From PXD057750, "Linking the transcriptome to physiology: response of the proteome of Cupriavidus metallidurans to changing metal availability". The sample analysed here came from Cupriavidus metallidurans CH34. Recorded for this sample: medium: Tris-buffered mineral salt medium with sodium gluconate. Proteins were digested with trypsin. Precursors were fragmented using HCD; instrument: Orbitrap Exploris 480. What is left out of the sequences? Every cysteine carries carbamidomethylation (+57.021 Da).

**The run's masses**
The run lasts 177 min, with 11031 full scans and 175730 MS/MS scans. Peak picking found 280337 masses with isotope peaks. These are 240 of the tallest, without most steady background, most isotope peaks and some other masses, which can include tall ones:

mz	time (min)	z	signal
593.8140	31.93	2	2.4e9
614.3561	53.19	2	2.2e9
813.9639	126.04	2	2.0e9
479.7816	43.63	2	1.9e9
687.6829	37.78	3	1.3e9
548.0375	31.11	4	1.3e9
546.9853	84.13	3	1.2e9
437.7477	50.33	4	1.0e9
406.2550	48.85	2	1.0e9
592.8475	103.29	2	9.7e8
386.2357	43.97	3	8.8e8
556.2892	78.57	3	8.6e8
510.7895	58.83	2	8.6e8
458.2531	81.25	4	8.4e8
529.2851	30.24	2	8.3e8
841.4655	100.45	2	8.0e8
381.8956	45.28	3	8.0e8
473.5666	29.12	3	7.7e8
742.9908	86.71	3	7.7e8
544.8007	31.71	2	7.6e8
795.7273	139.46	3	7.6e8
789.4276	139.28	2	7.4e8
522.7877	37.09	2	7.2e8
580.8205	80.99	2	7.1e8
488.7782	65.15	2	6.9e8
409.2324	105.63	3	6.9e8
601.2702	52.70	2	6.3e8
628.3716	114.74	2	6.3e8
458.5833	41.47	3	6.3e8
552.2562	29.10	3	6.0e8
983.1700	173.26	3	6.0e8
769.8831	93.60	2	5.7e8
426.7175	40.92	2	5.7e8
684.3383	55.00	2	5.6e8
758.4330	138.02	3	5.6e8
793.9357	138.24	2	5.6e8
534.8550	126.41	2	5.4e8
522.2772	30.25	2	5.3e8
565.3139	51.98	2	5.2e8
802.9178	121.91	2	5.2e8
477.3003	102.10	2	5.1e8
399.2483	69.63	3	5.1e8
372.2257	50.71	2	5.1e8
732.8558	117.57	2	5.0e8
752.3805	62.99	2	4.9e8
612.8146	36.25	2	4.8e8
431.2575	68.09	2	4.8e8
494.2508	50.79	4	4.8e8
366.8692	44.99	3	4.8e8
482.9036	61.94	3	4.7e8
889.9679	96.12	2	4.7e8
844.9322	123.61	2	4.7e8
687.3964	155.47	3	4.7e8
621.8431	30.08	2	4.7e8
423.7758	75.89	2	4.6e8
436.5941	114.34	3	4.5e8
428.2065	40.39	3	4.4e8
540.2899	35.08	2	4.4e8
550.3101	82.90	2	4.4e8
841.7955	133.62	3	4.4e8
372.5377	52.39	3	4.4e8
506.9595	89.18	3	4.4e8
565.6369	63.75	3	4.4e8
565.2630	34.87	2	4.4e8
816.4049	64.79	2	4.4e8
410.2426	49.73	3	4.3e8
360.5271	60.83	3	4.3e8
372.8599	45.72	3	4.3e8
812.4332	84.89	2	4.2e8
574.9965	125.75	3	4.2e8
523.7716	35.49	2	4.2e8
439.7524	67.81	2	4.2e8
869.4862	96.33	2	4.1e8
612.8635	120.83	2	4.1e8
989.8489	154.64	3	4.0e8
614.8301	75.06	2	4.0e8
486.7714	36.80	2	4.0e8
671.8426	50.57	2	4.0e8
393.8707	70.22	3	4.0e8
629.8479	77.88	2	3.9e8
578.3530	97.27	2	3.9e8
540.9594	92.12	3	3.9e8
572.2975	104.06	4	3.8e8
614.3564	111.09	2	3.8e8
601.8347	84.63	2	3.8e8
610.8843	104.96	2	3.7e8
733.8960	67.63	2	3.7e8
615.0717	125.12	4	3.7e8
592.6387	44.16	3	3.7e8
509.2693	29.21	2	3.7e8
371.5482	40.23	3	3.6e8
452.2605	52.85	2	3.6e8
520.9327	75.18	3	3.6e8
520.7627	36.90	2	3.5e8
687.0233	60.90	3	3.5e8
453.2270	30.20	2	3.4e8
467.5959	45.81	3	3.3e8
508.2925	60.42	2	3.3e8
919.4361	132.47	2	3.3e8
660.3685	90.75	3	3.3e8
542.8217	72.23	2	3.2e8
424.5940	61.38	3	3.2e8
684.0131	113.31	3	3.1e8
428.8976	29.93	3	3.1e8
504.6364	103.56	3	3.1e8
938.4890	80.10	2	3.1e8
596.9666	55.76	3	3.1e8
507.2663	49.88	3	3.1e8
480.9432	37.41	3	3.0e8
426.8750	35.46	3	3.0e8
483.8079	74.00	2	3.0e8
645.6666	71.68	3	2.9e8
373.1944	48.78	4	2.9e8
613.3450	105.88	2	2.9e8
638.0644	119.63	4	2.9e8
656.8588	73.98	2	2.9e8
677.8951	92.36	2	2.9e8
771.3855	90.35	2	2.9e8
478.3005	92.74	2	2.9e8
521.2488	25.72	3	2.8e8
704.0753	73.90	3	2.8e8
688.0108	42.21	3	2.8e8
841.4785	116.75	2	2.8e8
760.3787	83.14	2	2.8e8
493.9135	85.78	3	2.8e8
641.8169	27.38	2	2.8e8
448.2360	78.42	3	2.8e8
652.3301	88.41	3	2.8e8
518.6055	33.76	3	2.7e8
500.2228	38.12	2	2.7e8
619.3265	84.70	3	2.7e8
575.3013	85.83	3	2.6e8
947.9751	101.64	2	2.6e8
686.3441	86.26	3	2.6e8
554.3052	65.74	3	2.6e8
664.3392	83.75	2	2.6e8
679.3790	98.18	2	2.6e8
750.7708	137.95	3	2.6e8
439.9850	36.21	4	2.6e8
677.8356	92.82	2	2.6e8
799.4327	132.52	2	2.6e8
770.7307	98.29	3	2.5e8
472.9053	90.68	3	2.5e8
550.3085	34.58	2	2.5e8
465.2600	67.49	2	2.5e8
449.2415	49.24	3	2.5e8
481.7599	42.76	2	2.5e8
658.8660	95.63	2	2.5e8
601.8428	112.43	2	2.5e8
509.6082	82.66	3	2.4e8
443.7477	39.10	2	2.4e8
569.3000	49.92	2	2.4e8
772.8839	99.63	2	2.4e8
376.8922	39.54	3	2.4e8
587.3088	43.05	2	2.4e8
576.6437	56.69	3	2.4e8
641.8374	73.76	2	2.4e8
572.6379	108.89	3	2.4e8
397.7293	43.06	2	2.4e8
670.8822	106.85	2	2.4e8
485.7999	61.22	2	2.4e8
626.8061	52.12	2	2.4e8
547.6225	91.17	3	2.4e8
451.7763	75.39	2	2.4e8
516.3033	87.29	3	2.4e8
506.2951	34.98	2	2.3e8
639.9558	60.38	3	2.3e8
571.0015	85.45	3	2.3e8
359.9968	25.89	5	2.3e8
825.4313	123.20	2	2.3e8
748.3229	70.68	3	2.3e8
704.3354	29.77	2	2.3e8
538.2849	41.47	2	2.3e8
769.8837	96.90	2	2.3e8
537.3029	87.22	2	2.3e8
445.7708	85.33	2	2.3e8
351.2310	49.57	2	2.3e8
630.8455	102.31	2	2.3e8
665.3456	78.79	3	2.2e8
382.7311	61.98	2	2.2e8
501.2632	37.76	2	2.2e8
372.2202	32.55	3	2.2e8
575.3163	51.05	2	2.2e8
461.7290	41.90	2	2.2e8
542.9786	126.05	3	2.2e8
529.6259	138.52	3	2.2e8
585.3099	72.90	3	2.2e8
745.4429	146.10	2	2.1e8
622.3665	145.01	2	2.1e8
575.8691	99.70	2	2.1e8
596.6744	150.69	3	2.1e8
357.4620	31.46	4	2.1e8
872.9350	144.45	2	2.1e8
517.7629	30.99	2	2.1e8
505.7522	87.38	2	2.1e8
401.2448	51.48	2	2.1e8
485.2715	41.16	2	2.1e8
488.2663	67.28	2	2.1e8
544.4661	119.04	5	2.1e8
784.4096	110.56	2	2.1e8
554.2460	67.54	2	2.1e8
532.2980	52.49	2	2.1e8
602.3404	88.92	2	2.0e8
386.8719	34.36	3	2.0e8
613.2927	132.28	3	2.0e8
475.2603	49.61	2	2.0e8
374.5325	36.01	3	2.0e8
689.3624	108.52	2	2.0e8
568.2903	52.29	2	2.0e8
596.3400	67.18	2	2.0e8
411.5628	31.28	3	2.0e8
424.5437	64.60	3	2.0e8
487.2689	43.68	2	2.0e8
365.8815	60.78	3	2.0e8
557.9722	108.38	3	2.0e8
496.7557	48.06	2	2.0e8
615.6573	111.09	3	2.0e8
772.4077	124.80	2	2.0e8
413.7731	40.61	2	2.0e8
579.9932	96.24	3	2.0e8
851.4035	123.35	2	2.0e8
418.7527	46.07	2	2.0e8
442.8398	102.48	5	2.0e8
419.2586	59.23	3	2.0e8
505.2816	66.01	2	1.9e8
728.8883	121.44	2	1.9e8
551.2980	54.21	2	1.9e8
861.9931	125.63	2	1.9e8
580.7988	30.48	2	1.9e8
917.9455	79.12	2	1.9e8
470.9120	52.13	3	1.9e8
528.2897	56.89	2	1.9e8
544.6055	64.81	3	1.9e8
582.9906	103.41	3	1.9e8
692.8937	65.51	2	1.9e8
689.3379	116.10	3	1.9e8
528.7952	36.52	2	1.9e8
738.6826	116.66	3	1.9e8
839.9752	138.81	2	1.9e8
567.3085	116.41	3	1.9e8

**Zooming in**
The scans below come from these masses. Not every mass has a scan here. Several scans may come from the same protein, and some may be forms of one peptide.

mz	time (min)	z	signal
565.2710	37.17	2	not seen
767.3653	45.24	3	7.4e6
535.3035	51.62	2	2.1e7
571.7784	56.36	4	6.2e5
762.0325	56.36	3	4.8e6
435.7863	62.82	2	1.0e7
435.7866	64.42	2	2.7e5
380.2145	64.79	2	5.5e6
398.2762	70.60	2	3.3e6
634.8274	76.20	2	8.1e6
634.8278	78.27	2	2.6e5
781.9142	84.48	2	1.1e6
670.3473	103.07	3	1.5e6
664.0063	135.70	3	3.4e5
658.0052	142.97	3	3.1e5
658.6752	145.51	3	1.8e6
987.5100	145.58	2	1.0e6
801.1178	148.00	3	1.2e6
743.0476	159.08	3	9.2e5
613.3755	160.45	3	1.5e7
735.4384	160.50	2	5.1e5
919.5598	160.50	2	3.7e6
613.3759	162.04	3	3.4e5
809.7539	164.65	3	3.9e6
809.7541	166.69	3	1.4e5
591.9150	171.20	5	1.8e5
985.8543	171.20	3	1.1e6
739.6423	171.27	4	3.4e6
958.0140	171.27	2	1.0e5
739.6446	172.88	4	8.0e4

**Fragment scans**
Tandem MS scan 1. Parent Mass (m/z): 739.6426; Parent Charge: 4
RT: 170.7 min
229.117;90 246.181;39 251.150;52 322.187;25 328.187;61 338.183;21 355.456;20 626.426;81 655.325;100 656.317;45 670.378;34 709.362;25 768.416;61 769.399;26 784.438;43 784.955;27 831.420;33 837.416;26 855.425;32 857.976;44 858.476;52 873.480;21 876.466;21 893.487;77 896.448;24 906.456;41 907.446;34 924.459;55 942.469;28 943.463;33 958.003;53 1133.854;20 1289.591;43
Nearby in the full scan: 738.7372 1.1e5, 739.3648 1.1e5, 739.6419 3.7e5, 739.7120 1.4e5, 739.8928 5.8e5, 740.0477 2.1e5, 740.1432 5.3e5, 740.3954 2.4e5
Sequences that fit:
* LHAFADISSVEAFLDELAERDPALVVK | 99%
Protein: UPF0502 protein Rmet_3697 (Rmet_3697, Q1LH07)
Marked peaks: 246.181 [y2]; 626.426 [y6]; 670.378 [y12 2+]; 784.438 [y14 2+]; 857.976 [y15 2+]; 893.487 [y16 2+]; 958.003 [y17 2+]; 251.150 [b2]; 322.187 [b3]; 655.325 [b6]; 768.416 [b7]; 855.425 [b8]; 942.469 [b9]; 837.416 [b8-H2O]; 924.459 [b9-H2O]; 229.117 [int. DI]; 858.476 [y15 2+ isotope]

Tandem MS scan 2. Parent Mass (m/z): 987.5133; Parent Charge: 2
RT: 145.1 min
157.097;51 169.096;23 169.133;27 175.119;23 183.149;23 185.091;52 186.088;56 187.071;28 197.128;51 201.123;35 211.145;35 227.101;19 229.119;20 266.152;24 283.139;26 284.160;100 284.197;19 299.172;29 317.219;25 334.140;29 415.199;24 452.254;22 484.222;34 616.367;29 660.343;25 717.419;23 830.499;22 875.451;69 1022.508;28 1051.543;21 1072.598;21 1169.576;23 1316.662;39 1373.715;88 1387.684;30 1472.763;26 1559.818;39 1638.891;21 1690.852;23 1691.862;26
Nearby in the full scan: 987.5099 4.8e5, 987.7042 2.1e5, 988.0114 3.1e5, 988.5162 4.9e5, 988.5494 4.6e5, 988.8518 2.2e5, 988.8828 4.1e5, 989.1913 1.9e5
Sequences that fit:
* SPVMSVGEDEILTAIDGLK | 99%
Protein: UPF0502 protein Rmet_3697 (Rmet_3697, Q1LH07)
Marked peaks: 317.219 [y3]; 616.367 [y6]; 717.419 [y7]; 830.499 [y8]; 1373.715 [y13]; 1472.763 [y14]; 1559.818 [y15]; 1690.852 [y16]; 185.091 [b2]; 284.160 [b3]; 415.199 [b4]; 266.152 [b3-H2O]; 484.222 [b5-H2O]; 157.097 [a2]; 169.133 [int. PV-CO]; 187.071 [int. GE]; 197.128 [int. PV]; 201.123 [int. ID-CO]; 229.119 [int. ID]; 1691.862 [y16 isotope]

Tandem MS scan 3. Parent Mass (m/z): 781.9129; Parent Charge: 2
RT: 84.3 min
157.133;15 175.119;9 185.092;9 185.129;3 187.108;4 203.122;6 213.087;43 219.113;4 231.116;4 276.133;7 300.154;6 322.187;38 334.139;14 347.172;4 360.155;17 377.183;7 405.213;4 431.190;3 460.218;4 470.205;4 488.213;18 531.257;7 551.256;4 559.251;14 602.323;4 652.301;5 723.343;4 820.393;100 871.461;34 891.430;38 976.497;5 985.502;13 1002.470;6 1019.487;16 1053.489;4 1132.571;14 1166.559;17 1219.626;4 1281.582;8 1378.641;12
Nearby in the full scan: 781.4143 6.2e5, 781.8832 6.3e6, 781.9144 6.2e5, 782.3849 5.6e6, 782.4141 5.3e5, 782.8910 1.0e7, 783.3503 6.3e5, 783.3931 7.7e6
Sequences that fit:
* MVLGSVSEGVLTQSR | 90%
Protein: Universal stress protein (uspA5, Q1LMR8)
Marked peaks: 175.119 [y1]; 976.497 [y9]; 1219.626 [y12]; 231.116 [b2]; 871.461 [y8-H2O]; 203.122 [a2]
Another precursor seems to contribute: AIPDFQAPATGGDFR, 2+, precursor 781.88. Ions: 185.129 [b2]; 322.187 [y2]; 551.256 [y5]; 652.301 [y6]; 723.343 [y7]; 820.393 [y8]; 891.430 [y9]; 1019.487 [y10]; 1166.559 [y11]; 1281.582 [y12]; 1378.641 [y13]

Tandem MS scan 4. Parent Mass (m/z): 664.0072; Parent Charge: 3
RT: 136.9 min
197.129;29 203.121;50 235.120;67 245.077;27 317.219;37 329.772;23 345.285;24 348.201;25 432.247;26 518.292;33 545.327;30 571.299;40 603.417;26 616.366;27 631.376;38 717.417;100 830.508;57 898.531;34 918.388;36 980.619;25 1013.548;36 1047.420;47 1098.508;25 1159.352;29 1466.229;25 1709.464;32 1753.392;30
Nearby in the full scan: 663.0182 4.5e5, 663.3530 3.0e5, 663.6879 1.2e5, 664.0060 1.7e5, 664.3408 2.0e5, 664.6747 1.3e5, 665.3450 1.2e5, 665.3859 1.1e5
Compared with scan 2, this peptide measures about 15.99 Da heavier. Recurring here: scan 2's y3, y6, y7 and y8.
Sequences that fit:
* SPVM(ox)SVGEDEILTAIDGLK | 90%
Protein: UPF0502 protein Rmet_3697 (Rmet_3697, Q1LH07)
Marked peaks: 317.219 [y3]; 432.247 [y4]; 545.327 [y5]; 616.366 [y6]; 717.417 [y7]; 830.508 [y8]; 918.388 [b9]; 1047.420 [b10]

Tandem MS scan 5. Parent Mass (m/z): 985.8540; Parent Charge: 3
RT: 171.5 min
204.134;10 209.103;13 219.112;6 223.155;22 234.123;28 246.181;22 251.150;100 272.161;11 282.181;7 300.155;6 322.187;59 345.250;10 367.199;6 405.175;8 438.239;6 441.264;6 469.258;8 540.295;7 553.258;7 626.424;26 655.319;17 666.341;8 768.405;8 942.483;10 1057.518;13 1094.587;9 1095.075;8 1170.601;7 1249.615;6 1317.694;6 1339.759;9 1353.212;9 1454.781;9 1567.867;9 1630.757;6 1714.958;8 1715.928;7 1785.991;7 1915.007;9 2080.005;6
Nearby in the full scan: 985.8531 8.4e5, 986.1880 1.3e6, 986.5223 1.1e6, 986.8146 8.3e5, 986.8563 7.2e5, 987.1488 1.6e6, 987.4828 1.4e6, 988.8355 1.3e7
The same neutral mass as scan 1, at another charge. Recurring here: scan 1's b2, b3, b6, b7, b9, y2 and y6.
Sequences that fit:
* LHAFADISSVEAFLDELAERDPALVVK | 99%
Protein: UPF0502 protein Rmet_3697 (Rmet_3697, Q1LH07)
Marked peaks: 246.181 [y2]; 345.250 [y3]; 626.424 [y6]; 1339.759 [y12]; 1454.781 [y13]; 1567.867 [y14]; 1714.958 [y15]; 1785.991 [y16]; 1915.007 [y17]; 1094.587 [y20 2+]; 1317.694 [y24 2+]; 1353.212 [y25 2+]; 251.150 [b2]; 322.187 [b3]; 469.258 [b4]; 540.295 [b5]; 655.319 [b6]; 768.405 [b7]; 942.483 [b9]; 1170.601 [b11]; 1249.615 [b23 2+]; 223.155 [a2]; 441.264 [a4]; 209.103 [int. HA]; 219.112 [int. AF]; 282.181 [int. PAL]; 300.155 [int. ADI]; 405.175 [int. AFAD]
Another precursor seems to contribute: SALVDANTAMGLALSEDEIDYLLDAYGK, 3+, precursor 986.81. Ions: 204.134 [y2]; 272.161 [b3]; 367.199 [y3]; 1057.518 [y9]; 1630.757 [y14]

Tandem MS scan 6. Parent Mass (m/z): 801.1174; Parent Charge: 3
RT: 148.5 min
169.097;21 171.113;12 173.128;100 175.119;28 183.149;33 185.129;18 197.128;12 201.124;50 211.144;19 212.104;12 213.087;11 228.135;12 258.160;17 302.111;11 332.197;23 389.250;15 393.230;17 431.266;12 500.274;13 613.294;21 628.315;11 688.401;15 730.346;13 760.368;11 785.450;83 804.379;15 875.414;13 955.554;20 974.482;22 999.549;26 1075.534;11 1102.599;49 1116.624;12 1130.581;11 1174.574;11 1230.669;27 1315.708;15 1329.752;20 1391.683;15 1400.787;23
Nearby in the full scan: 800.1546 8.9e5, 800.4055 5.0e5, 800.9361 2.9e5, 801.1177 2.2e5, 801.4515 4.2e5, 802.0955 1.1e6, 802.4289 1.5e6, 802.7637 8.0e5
Sequences that fit:
* ALFVVTQALGSTLTPAEAATAAIGK | 60%
Protein: Universal stress protein (uspA5, Q1LMR8), if the peptide is right
Marked peaks: 999.549 [y11]; 500.274 [y11 2+]; 185.129 [b2]; 332.197 [b3]; 431.266 [b4]
Another precursor seems to contribute: TVADIFGYHAVQFGLPAIDTLR, 3+, precursor 802.09. Ions: 175.119 [y1]; 201.124 [b2]; 389.250 [y3]; 688.401 [y6]; 785.450 [y7]; 955.554 [y9]; 1329.752 [y12]; 1400.787 [y13]

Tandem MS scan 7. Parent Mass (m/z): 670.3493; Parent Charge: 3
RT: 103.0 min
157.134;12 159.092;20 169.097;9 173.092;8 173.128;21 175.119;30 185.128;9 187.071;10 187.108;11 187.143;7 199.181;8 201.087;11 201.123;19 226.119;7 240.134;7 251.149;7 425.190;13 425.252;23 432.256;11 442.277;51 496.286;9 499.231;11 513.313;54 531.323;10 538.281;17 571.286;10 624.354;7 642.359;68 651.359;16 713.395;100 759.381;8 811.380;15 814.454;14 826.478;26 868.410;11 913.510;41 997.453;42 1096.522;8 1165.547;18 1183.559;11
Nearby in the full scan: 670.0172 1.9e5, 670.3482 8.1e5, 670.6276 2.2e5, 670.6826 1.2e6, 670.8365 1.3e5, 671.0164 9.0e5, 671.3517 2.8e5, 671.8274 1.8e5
Sequences that fit:
* WTHLLCGEVSLAEAPGLR | 99%
Protein: UPF0502 protein Rmet_3697 (Rmet_3697, Q1LH07)
Marked peaks: 175.119 [y1]; 442.277 [y4]; 513.313 [y5]; 642.359 [y6]; 713.395 [y7]; 826.478 [y8]; 913.510 [y9]; 425.190 [b3]; 538.281 [b4]; 651.359 [b5]; 868.410 [b7]; 997.453 [b8]; 499.231 [b8 2+]; 1096.522 [b9]; 1183.559 [b10]; 425.252 [y4-NH3]; 496.286 [y5-NH3]; 624.354 [y6-H2O]; 1165.547 [b10-H2O]; 157.134 [int. LA-CO]; 169.097 [int. AP]; 173.092 [int. AE-CO]; 173.128 [int. SL-CO]; 185.128 [int. LA]; 187.071 [int. GE]; 187.108 [int. VS]; 201.087 [int. AE]; 201.123 [int. SL]; 226.119 [int. APG]; 251.149 [int. HL]; 159.092 [W immonium]

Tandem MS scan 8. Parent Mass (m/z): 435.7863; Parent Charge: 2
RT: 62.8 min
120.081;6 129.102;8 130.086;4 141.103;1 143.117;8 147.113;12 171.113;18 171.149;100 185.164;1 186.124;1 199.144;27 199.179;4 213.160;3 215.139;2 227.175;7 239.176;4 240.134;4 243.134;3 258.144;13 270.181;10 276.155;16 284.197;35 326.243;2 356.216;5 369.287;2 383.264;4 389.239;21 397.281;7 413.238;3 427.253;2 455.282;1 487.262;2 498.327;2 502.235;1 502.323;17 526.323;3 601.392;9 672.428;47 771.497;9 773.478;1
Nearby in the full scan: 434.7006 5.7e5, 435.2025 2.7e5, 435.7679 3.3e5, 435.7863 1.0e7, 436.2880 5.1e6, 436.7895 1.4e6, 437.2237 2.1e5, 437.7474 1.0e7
Sequences that fit:
* VVAVLLEK | 99%
Protein: UPF0502 protein Rmet_3697 (Rmet_3697, Q1LH07)
Marked peaks: 147.113 [y1]; 276.155 [y2]; 389.239 [y3]; 502.323 [y4]; 601.392 [y5]; 672.428 [y6]; 771.497 [y7]; 199.144 [b2]; 270.181 [b3]; 129.102 [y1-H2O]; 130.086 [y1-NH3]; 258.144 [y2-H2O]; 171.149 [a2]; 143.117 [int. VA-CO]; 171.113 [int. VA]; 185.164 [int. VL-CO]; 199.179 [int. LL-CO]; 213.160 [int. VL]; 215.139 [int. LE-CO]; 227.175 [int. LL]; 243.134 [int. LE]; 284.197 [int. AVL]; 326.243 [int. VLL]; 356.216 [int. LLE]; 383.264 [int. VAVL]; 397.281 [int. AVLL]

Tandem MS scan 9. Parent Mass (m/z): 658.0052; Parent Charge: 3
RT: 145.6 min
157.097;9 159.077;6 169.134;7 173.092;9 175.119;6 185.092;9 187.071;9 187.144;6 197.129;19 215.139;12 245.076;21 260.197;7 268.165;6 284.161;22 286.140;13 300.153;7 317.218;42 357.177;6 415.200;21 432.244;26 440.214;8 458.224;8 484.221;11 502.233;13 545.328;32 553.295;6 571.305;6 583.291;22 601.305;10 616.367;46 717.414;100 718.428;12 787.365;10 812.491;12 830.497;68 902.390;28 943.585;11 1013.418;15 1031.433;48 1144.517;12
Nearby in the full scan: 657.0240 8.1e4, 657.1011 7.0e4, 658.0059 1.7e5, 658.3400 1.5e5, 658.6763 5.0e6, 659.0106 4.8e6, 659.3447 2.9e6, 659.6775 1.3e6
Sequences that fit: none found

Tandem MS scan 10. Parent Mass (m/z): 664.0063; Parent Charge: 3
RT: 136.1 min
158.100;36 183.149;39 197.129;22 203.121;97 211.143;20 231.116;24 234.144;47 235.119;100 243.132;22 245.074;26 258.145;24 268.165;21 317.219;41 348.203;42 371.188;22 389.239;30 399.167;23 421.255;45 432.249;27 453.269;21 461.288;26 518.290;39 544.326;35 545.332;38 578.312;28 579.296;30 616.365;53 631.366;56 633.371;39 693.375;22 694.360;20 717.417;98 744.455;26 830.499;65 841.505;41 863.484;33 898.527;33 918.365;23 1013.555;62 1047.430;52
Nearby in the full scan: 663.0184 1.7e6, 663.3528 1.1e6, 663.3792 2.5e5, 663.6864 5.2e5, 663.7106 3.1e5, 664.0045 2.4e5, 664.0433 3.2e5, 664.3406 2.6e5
The same precursor as scan 4. The peaks in common include that scan's b10, y3, y4, y5, y6, y7 and y8.
Sequences that fit:
* SPVM(ox)SVGEDEILTAIDGLK | 90%
Protein: UPF0502 protein Rmet_3697 (Rmet_3697, Q1LH07)
Marked peaks: 317.219 [y3]; 432.249 [y4]; 545.332 [y5]; 616.365 [y6]; 717.417 [y7]; 830.499 [y8]; 1047.430 [b10]

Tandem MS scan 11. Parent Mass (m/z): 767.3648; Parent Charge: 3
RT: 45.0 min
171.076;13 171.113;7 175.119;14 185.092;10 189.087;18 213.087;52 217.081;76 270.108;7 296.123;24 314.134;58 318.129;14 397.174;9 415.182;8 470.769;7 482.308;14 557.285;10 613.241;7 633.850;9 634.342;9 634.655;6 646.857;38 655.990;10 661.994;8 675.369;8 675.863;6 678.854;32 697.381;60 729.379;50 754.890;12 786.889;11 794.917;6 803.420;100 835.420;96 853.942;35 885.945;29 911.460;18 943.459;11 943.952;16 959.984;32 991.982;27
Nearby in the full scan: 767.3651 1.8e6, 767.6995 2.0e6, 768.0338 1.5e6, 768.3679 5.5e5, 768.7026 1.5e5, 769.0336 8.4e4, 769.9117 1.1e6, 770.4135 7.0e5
Sequences that fit:
* TDTPDTPDTPM(ox)ATGASSRPPLR | 99%
Protein: UPF0502 protein Rmet_3697 (Rmet_3697, Q1LH07)
Marked peaks: 175.119 [y1]; 482.308 [y4]; 470.769 [y9 2+]; 678.854 [y13 2+]; 729.379 [y14 2+]; 786.889 [y15 2+]; 835.420 [y16 2+]; 885.945 [y17 2+]; 943.459 [y18 2+]; 991.982 [y19 2+]; 217.081 [b2]; 318.129 [b3]; 415.182 [b4]; 646.857 [y13-CH4SO 2+]; 697.381 [y14-CH4SO 2+]; 754.890 [y15-CH4SO 2+]; 803.420 [y16-CH4SO 2+]; 853.942 [y17-CH4SO 2+]; 911.460 [y18-CH4SO 2+]; 959.984 [y19-CH4SO 2+]; 397.174 [b4-H2O]; 613.241 [b6-H2O]; 189.087 [a2]; 185.092 [int. PD-CO]; 213.087 [int. PD]; 296.123 [int. DTP-H2O]; 314.134 [int. DTP]; 943.952 [y18 2+ isotope]

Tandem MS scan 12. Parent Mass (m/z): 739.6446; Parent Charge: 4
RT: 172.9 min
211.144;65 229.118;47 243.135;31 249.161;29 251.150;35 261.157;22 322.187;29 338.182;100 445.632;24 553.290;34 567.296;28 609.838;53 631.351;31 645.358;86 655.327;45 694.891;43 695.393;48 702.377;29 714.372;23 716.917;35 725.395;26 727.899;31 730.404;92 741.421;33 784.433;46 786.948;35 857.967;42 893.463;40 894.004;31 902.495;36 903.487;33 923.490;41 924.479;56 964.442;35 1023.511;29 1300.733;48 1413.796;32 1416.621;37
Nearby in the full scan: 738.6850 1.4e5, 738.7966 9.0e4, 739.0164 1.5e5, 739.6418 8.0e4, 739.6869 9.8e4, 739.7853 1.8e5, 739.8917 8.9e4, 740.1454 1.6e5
Same precursor as scan 1, but 2 min later. Shared peaks include that scan's b2, b3, b6, y14 2+ and y15 2+.
Sequences that fit:
* LHAFADISSVEAFLDELAERDPALVVK | 60%
Protein: UPF0502 protein Rmet_3697 (Rmet_3697, Q1LH07), if the peptide is right
Marked peaks: 727.899 [y13 2+]; 784.433 [y14 2+]; 857.967 [y15 2+]; 251.150 [b2]; 322.187 [b3]; 655.327 [b6]; 1023.511 [b10-H2O]

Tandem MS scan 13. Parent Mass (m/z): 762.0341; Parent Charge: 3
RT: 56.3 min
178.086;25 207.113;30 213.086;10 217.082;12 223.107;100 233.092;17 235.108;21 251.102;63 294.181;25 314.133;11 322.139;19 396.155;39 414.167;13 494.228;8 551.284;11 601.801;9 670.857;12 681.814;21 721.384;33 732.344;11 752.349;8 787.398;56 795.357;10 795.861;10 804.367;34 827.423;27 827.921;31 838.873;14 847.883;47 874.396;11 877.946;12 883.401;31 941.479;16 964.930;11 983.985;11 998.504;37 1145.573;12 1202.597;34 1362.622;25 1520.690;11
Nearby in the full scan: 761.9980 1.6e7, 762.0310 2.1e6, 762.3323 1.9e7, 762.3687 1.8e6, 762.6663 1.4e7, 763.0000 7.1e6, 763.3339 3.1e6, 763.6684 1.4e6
Compared with scan 11, this peptide measures about 15.99 Da lighter. Shared peaks include that scan's b2. Shifted by that mass, divided by the ion's charge: scan 11's y13 2+ to 670.857, y14 2+ to 721.384, y16 2+ to 827.423, y17 2+ to 877.946, y19 2+ to 983.985.
Sequences that fit:
* TDTPDTPDTPMATGASSRPPLR | 90%
Protein: UPF0502 protein Rmet_3697 (Rmet_3697, Q1LH07)
Marked peaks: 670.857 [y13 2+]; 721.384 [y14 2+]; 827.423 [y16 2+]; 877.946 [y17 2+]; 983.985 [y19 2+]; 217.082 [b2]; 827.921 [y16 2+ isotope]

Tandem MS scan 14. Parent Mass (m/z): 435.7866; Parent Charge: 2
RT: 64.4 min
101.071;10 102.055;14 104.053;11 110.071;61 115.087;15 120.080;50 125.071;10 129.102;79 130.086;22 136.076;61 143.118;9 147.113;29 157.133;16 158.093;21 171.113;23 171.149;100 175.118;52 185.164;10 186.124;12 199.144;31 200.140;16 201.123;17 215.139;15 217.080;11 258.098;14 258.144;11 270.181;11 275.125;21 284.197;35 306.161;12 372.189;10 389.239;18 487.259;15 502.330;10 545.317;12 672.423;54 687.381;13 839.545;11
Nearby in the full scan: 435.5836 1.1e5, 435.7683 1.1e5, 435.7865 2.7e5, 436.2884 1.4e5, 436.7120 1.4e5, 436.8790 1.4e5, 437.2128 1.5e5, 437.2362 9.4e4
The same precursor as scan 8, but 2 min later. Recurring here: that scan's b2, b3, y1, y3, y4 and y6.
Sequences that fit:
* VVAVLLEK | 98%
Protein: UPF0502 protein Rmet_3697 (Rmet_3697, Q1LH07)
Marked peaks: 147.113 [y1]; 389.239 [y3]; 502.330 [y4]; 672.423 [y6]; 199.144 [b2]; 270.181 [b3]; 129.102 [y1-H2O]; 130.086 [y1-NH3]; 258.144 [y2-H2O]; 171.149 [a2]; 284.197 [int. AVL]; 102.055 [E immonium]

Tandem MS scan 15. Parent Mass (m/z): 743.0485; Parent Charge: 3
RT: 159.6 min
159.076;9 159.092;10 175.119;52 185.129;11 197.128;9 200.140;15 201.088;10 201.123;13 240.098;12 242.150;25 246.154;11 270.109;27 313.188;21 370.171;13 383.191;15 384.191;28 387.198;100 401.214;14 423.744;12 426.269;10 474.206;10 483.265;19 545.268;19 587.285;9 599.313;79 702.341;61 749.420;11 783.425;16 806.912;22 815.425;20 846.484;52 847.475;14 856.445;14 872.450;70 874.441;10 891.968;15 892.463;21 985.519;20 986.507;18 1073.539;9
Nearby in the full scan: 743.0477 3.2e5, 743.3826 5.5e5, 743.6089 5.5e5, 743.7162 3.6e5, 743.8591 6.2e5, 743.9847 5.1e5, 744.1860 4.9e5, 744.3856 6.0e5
Sequences that fit:
* LQALVEEMAEQLGISIDPDR | 99%
Protein: UPF0502 protein Rmet_3697 (Rmet_3697, Q1LH07)
Marked peaks: 175.119 [y1]; 387.198 [y3]; 702.341 [y6]; 815.425 [y7]; 872.450 [y8]; 242.150 [b2]; 313.188 [b3]; 426.269 [b4]; 783.425 [b7]; 370.171 [y3-NH3]; 185.129 [int. AL]; 201.088 [int. AE]; 201.123 [int. IS]

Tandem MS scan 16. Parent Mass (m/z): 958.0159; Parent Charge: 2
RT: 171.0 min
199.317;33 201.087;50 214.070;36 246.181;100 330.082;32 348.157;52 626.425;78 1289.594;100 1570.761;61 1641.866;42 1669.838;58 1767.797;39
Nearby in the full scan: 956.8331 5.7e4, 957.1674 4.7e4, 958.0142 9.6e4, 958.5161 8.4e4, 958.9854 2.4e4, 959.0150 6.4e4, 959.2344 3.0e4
Sequences that fit:
* EAFLDELAERDPALVVK | 80%
Protein: UPF0502 protein Rmet_3697 (Rmet_3697, Q1LH07), if the peptide is right
Marked peaks: 246.181 [y2]; 626.425 [y6]; 201.087 [b2]; 348.157 [b3]; 1289.594 [b11]; 1570.761 [b14]; 1669.838 [b15]

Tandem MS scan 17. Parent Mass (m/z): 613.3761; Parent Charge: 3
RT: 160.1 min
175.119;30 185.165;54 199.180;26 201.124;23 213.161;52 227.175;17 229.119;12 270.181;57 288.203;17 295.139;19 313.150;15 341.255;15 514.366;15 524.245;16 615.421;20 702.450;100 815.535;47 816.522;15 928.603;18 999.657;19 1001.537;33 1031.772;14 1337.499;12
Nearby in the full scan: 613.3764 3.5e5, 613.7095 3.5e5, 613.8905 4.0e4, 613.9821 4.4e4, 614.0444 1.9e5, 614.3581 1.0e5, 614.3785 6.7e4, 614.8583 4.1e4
Sequences that fit:
* VLGVPSQSAALLSTLLLR | 99%
Protein: UPF0502 protein Rmet_3697 (Rmet_3697, Q1LH07)
Marked peaks: 175.119 [y1]; 288.203 [y2]; 514.366 [y4]; 615.421 [y5]; 702.450 [y6]; 815.535 [y7]; 999.657 [y9]; 213.161 [b2]; 270.181 [b3]; 185.165 [a2]; 199.180 [int. LL-CO]; 201.124 [int. LS]; 227.175 [int. LL]; 295.139 [int. PSQ-H2O]; 313.150 [int. PSQ]

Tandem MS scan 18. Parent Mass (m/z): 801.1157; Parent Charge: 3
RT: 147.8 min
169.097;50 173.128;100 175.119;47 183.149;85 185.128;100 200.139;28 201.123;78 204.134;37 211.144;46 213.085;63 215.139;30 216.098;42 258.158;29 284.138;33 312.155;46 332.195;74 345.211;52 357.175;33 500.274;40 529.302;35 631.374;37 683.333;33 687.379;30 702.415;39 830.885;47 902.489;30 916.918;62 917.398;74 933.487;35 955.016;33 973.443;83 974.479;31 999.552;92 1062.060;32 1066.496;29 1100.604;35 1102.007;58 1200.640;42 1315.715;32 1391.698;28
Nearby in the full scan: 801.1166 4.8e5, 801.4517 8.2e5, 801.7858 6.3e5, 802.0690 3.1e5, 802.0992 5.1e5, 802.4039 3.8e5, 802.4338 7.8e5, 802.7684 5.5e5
Sequences that fit:
* ALFVVTQALGSTLTPAEAATAAIGK | 90%
Protein: Universal stress protein (uspA5, Q1LMR8)
Marked peaks: 204.134 [y2]; 702.415 [y8]; 902.489 [y10]; 999.552 [y11]; 500.274 [y11 2+]; 1100.604 [y12]; 185.128 [b2]; 332.195 [b3]; 631.374 [b6]

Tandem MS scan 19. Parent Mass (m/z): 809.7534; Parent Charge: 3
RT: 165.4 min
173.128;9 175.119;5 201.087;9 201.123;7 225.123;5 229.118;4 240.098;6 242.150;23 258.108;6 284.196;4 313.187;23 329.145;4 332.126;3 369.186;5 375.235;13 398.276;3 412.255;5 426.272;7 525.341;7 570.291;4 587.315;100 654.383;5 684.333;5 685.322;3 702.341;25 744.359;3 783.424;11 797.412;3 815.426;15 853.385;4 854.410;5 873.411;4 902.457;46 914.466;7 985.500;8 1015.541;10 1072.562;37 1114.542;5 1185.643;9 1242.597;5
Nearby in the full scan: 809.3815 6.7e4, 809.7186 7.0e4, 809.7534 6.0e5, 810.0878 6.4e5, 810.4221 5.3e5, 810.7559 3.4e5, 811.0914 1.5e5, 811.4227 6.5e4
Against scan 15, the neutral mass is about 200.11 Da heavier. The peaks in common include that scan's b2, b3, b4 and b7. Moved by the same mass: scan 15's y1 to 375.235 (y3 here), y3 to 587.315 (y5 here), y6 to 902.457 (y8 here), y7 to 1015.541 (y9 here), y8 to 1072.562 (y10 here).
Sequences that fit:
* LQALVEEMAEQLGISIDPDRLS | 99%
Protein: UPF0502 protein Rmet_3697 (Rmet_3697, Q1LH07)
Marked peaks: 375.235 [y3]; 587.315 [y5]; 702.341 [y6]; 815.426 [y7]; 902.457 [y8]; 1015.541 [y9]; 1072.562 [y10]; 1185.643 [y11]; 242.150 [b2]; 313.187 [b3]; 426.272 [b4]; 525.341 [b5]; 654.383 [b6]; 783.424 [b7]; 914.466 [b8]; 985.500 [b9]; 1114.542 [b10]; 1242.597 [b11]; 201.123 [y2-H2O]; 570.291 [y5-NH3]; 684.333 [y6-H2O]; 797.412 [y7-H2O]; 225.123 [b2-NH3]; 398.276 [a4]; 201.087 [int. AE]; 229.118 [int. VE]; 240.098 [int. EQ-H2O]; 258.108 [int. EQ]; 284.196 [int. ALV]; 329.145 [int. AEQ]; 332.126 [int. EMA]; 369.186 [int. PDR]; 412.255 [int. QALV]

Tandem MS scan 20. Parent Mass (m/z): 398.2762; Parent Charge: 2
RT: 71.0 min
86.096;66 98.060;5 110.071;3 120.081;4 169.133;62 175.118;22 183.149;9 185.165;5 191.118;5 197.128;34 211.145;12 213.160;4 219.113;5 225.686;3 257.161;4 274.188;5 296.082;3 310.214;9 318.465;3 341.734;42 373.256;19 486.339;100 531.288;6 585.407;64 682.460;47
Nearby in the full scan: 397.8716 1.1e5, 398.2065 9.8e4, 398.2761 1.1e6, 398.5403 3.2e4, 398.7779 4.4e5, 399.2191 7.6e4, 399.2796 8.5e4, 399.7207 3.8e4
Sequences that fit:
* IPVLVVR | 99%
Protein: Universal stress protein (uspA5, Q1LMR8)
Marked peaks: 175.118 [y1]; 274.188 [y2]; 373.256 [y3]; 486.339 [y4]; 585.407 [y5]; 682.460 [y6]; 341.734 [y6 2+]; 211.145 [b2]; 310.214 [b3]; 257.161 [y2-NH3]; 183.149 [a2]; 169.133 [int. PV-CO]; 185.165 [int. VL-CO]; 197.128 [int. PV]; 213.160 [int. VL]; 86.096 [L/I immonium]

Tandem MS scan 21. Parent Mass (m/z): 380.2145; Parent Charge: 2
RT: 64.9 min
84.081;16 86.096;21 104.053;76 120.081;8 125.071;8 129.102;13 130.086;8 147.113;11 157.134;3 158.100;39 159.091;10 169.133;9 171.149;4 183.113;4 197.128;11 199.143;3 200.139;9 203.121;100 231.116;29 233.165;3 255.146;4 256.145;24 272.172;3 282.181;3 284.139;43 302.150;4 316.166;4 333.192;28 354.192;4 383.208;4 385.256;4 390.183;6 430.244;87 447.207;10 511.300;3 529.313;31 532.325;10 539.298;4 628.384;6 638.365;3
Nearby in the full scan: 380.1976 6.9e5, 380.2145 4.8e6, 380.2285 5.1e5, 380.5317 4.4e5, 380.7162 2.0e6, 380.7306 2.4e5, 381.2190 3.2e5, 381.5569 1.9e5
Sequences that fit:
* MVVSAPR | 95%
Protein: Uncharacterized protein (Rmet_3212, Q1LIE2)
Marked peaks: 272.172 [y2]; 430.244 [y4]; 529.313 [y5]; 628.384 [y6]; 231.116 [b2]; 255.146 [y2-NH3]; 511.300 [y5-H2O]; 203.121 [a2]; 171.149 [int. VV-CO]; 199.143 [int. VV]; 104.053 [M immonium]

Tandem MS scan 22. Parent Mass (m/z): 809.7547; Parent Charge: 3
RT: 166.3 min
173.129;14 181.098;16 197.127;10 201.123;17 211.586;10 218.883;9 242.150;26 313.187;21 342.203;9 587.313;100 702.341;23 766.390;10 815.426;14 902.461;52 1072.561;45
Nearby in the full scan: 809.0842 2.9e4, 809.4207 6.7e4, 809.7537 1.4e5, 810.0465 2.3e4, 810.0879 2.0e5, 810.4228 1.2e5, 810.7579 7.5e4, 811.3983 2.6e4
The same precursor as scan 19. The peaks in common include scan 19's b2, b3, y5, y6, y7, y8 and y10.
Sequences that fit:
* LQALVEEMAEQLGISIDPDRLS | 90%
Protein: UPF0502 protein Rmet_3697 (Rmet_3697, Q1LH07)
Marked peaks: 587.313 [y5]; 702.341 [y6]; 815.426 [y7]; 902.461 [y8]; 1072.561 [y10]; 242.150 [b2]; 313.187 [b3]; 201.123 [y2-H2O]; 342.203 [int. LVE]

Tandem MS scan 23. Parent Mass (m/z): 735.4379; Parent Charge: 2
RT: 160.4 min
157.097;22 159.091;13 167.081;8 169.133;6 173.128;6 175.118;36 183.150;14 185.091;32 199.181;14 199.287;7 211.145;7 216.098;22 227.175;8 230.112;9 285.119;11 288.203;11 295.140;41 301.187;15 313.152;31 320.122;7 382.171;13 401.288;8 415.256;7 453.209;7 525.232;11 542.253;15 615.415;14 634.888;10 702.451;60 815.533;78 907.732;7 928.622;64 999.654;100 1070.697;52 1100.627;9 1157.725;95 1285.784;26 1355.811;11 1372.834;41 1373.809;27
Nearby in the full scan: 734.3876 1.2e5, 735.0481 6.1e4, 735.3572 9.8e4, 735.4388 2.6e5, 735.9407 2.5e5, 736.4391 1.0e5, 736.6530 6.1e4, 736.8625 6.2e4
Against scan 17, the neutral mass is about 368.25 Da lighter. Recurring here: scan 17's y1, y2, y5, y6, y7 and y9.
Sequences that fit:
* PSQSAALLSTLLLR | 99%
Protein: UPF0502 protein Rmet_3697 (Rmet_3697, Q1LH07)
Marked peaks: 175.118 [y1]; 288.203 [y2]; 401.288 [y3]; 615.415 [y5]; 702.451 [y6]; 815.533 [y7]; 928.622 [y8]; 999.654 [y9]; 1070.697 [y10]; 1157.725 [y11]; 1285.784 [y12]; 1372.834 [y13]; 185.091 [b2]; 313.152 [b3]; 542.253 [b6]; 634.888 [y12-NH3 2+]; 1355.811 [y13-NH3]; 167.081 [b2-H2O]; 295.140 [b3-H2O]; 382.171 [b4-H2O]; 453.209 [b5-H2O]; 525.232 [b6-NH3]; 157.097 [a2]; 199.181 [int. LL-CO]; 216.098 [int. SQ]; 227.175 [int. LL]; 230.112 [int. SAA]; 415.256 [int. LLST]

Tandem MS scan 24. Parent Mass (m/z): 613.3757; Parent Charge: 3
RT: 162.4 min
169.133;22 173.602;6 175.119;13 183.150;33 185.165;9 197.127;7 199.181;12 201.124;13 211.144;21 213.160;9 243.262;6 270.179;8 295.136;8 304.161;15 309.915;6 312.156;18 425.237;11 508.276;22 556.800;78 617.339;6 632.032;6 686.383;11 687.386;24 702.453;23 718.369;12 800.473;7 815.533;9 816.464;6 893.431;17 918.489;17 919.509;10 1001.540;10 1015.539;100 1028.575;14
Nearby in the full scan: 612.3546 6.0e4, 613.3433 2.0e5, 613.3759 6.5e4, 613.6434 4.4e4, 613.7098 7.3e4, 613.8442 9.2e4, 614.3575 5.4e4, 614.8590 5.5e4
The same precursor as scan 17, but 2 min later. The peaks in common include scan 17's b2, b3, y1, y6 and y7.
Sequences that fit:
* VLGVPSQSAALLSTLLLR | 90%
Protein: UPF0502 protein Rmet_3697 (Rmet_3697, Q1LH07)
Marked peaks: 175.119 [y1]; 702.453 [y6]; 815.533 [y7]; 213.160 [b2]; 270.179 [b3]; 185.165 [a2]

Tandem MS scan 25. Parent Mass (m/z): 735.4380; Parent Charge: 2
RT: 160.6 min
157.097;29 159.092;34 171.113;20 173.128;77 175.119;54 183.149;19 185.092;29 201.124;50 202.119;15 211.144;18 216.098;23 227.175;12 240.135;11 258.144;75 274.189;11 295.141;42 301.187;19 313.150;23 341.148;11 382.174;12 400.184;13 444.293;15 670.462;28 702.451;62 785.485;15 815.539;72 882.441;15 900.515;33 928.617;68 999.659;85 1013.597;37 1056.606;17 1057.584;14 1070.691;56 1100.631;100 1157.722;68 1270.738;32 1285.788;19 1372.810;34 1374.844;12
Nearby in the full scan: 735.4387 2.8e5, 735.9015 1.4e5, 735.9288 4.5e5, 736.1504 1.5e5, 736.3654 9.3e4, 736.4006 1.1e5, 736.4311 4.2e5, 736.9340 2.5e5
The same precursor as scan 23 and at about the same time. Shared peaks include scan 23's y6, y7, y8, y9, y10, y11, y12 and y13.
Sequences that fit:
* PSQSAALLSTLLLR | 99%
Protein: UPF0502 protein Rmet_3697 (Rmet_3697, Q1LH07)
Marked peaks: 175.119 [y1]; 702.451 [y6]; 815.539 [y7]; 928.617 [y8]; 999.659 [y9]; 1070.691 [y10]; 1157.722 [y11]; 1285.788 [y12]; 1372.810 [y13]; 185.092 [b2]; 313.150 [b3]; 400.184 [b4]; 295.141 [b3-H2O]; 382.174 [b4-H2O]; 157.097 [a2]; 173.128 [int. LS-CO]; 201.124 [int. LS]; 216.098 [int. SQ]; 227.175 [int. LL]

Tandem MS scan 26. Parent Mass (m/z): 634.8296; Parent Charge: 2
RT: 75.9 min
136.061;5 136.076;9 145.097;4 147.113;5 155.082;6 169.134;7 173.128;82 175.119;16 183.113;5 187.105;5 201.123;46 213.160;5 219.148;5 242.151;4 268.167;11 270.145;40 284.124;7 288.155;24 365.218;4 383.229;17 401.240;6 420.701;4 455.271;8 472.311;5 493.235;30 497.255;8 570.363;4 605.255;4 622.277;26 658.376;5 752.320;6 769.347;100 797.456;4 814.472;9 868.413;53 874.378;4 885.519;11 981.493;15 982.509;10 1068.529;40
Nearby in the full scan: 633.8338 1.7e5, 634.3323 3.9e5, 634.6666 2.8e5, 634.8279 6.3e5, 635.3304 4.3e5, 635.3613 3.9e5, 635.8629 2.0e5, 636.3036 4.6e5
Sequences that fit:
* SLSLVFEGSSSR | 99%
Protein: UPF0502 protein Rmet_3697 (Rmet_3697, Q1LH07)
Marked peaks: 175.119 [y1]; 493.235 [y5]; 622.277 [y6]; 769.347 [y7]; 868.413 [y8]; 981.493 [y9]; 1068.529 [y10]; 201.123 [b2]; 288.155 [b3]; 401.240 [b4]; 605.255 [y6-NH3]; 752.320 [y7-NH3]; 183.113 [b2-H2O]; 270.145 [b3-H2O]; 383.229 [b4-H2O]; 173.128 [a2]; 213.160 [int. LV]

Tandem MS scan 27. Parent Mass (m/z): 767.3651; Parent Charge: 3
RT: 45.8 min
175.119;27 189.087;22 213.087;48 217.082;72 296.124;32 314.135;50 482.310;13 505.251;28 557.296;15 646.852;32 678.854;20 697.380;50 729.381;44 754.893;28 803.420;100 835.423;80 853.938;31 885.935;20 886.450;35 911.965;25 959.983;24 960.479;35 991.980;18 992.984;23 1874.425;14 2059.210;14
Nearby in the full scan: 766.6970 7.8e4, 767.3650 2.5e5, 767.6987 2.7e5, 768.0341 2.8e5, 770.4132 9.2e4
Same precursor as scan 11. Recurring here: scan 11's b2, y1, y4, y13 2+, y14 2+, y16 2+, y17 2+ and y19 2+.
Sequences that fit:
* TDTPDTPDTPM(ox)ATGASSRPPLR | 90%
Protein: UPF0502 protein Rmet_3697 (Rmet_3697, Q1LH07)
Marked peaks: 175.119 [y1]; 482.310 [y4]; 678.854 [y13 2+]; 729.381 [y14 2+]; 835.423 [y16 2+]; 885.935 [y17 2+]; 991.980 [y19 2+]; 217.082 [b2]; 646.852 [y13-CH4SO 2+]; 697.380 [y14-CH4SO 2+]; 803.420 [y16-CH4SO 2+]; 853.938 [y17-CH4SO 2+]; 959.983 [y19-CH4SO 2+]; 189.087 [a2]; 296.124 [int. DTP-H2O]; 314.135 [int. DTP]; 960.479 [y19-CH4SO 2+ isotope]

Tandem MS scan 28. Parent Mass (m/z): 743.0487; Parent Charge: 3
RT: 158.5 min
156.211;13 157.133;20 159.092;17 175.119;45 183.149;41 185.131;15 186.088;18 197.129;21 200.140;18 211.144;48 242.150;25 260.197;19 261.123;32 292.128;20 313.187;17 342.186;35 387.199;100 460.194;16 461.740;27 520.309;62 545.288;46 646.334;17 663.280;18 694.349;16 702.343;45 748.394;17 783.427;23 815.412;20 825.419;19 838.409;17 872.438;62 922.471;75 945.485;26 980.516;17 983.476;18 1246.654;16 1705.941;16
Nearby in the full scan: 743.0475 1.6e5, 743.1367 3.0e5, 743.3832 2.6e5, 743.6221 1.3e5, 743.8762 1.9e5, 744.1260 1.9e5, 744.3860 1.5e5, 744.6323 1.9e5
Same precursor as scan 15. The peaks in common include that scan's b2, b3, b7, y1, y3, y6 and y8.
Sequences that fit:
* LQALVEEMAEQLGISIDPDR | 90%
Protein: UPF0502 protein Rmet_3697 (Rmet_3697, Q1LH07)
Marked peaks: 175.119 [y1]; 387.199 [y3]; 702.343 [y6]; 872.438 [y8]; 242.150 [b2]; 313.187 [b3]; 783.427 [b7]

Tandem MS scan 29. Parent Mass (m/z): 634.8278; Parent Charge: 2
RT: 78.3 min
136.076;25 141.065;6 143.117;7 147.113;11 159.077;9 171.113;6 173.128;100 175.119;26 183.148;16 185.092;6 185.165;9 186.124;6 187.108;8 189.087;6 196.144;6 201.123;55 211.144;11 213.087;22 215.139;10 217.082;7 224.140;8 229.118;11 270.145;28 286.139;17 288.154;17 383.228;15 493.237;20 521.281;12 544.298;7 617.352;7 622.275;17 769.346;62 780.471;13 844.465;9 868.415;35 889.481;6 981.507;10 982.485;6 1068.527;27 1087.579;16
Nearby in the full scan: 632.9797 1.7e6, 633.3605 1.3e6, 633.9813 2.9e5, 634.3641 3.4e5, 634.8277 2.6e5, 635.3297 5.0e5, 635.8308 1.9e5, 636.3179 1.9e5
Same precursor as scan 26, but 2 min later. Recurring here: scan 26's b3, y1, y5, y6, y7, y8, y9 and y10.
Sequences that fit:
* SLSLVFEGSSSR | 99%
Protein: UPF0502 protein Rmet_3697 (Rmet_3697, Q1LH07)
Marked peaks: 175.119 [y1]; 493.237 [y5]; 622.275 [y6]; 769.346 [y7]; 868.415 [y8]; 981.507 [y9]; 1068.527 [y10]; 201.123 [b2]; 288.154 [b3]; 270.145 [b3-H2O]; 383.228 [b4-H2O]; 173.128 [a2]

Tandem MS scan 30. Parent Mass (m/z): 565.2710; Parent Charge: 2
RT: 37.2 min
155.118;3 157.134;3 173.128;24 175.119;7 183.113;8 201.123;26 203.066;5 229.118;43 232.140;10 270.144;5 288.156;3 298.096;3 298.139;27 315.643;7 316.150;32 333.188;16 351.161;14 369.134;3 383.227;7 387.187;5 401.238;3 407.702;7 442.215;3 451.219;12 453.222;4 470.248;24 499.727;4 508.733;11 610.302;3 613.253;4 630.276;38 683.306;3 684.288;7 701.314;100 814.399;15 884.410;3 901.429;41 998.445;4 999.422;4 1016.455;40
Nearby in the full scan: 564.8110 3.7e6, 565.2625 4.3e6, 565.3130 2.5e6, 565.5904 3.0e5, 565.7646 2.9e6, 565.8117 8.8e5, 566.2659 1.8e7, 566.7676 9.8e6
Sequences that fit:
* LSSGSGGNHASR | 90%
Protein: Uncharacterized protein (Rmet_3212, Q1LIE2)
Marked peaks: 175.119 [y1]; 333.188 [y3]; 470.248 [y4]; 1016.455 [y11]; 508.733 [y11 2+]; 201.123 [b2]; 288.156 [b3]; 453.222 [y4-NH3]; 998.445 [y11-H2O]; 999.422 [y11-NH3]; 499.727 [y11-H2O 2+]; 183.113 [b2-H2O]; 270.144 [b3-H2O]; 173.128 [a2]

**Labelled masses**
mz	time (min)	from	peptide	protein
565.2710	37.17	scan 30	LSSGSGGNHASR	Uncharacterized protein (Q1LIE2)
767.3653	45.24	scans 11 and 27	TDTPDTPDTPM(ox)ATGASSRPPLR	Rmet_3697
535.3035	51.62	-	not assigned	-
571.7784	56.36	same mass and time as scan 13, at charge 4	TDTPDTPDTPMATGASSRPPLR	Rmet_3697
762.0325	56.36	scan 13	TDTPDTPDTPMATGASSRPPLR	Rmet_3697
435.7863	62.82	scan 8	VVAVLLEK	Rmet_3697
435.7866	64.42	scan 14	VVAVLLEK	Rmet_3697
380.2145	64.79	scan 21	MVVSAPR	Uncharacterized protein (Q1LIE2)
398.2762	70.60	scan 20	IPVLVVR	uspA5
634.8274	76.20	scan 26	SLSLVFEGSSSR	Rmet_3697
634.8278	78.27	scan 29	SLSLVFEGSSSR	Rmet_3697
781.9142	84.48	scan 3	MVLGSVSEGVLTQSR	uspA5
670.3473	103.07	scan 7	WTHLLCGEVSLAEAPGLR	Rmet_3697
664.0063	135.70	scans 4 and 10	SPVM(ox)SVGEDEILTAIDGLK	Rmet_3697
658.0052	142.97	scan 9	not assigned	-
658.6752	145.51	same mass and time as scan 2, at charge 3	SPVMSVGEDEILTAIDGLK	Rmet_3697
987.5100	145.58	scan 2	SPVMSVGEDEILTAIDGLK	Rmet_3697
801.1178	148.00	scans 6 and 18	ALFVVTQALGSTLTPAEAATAAIGK	uspA5
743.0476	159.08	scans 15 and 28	LQALVEEMAEQLGISIDPDR	Rmet_3697
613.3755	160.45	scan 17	VLGVPSQSAALLSTLLLR	Rmet_3697
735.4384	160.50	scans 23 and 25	PSQSAALLSTLLLR	Rmet_3697
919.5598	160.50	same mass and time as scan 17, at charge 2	VLGVPSQSAALLSTLLLR	Rmet_3697
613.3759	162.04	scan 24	VLGVPSQSAALLSTLLLR	Rmet_3697
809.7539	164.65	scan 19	LQALVEEMAEQLGISIDPDRLS	Rmet_3697
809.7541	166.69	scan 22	LQALVEEMAEQLGISIDPDRLS	Rmet_3697
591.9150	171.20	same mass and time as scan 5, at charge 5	LHAFADISSVEAFLDELAERDPALVVK	Rmet_3697
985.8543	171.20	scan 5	LHAFADISSVEAFLDELAERDPALVVK	Rmet_3697
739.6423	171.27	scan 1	LHAFADISSVEAFLDELAERDPALVVK	Rmet_3697
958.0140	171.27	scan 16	EAFLDELAERDPALVVK (uncertain)	Rmet_3697, if the peptide is right
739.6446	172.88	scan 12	LHAFADISSVEAFLDELAERDPALVVK (uncertain)	Rmet_3697, if the peptide is right

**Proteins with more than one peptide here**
- Scans 1, 2, 4, 5, 7, 8, 10, 11, 13, 14, 15, 17, 19, 22, 23, 24, 25, 26, 27, 28 and 29: 10 peptides of UPF0502 protein Rmet_3697 (Rmet_3697, Q1LH07). These scans cover residues 2-23, 32-39, 65-95, 106-123, 138-164, 176-193 and 222-243 of its 243 residues. Scans 12 and 16 may belong here too.
- Scans 3, 18 and 20: 3 peptides of Universal stress protein (uspA5, Q1LMR8). These scans cover residues 35-59 and 120-141 of its 146 residues. Scan 6 may belong here too.
- Scans 21 and 30: 2 peptides of Uncharacterized protein (Rmet_3212, Q1LIE2). These scans cover residues 54-60 and 163-174 of its 176 residues.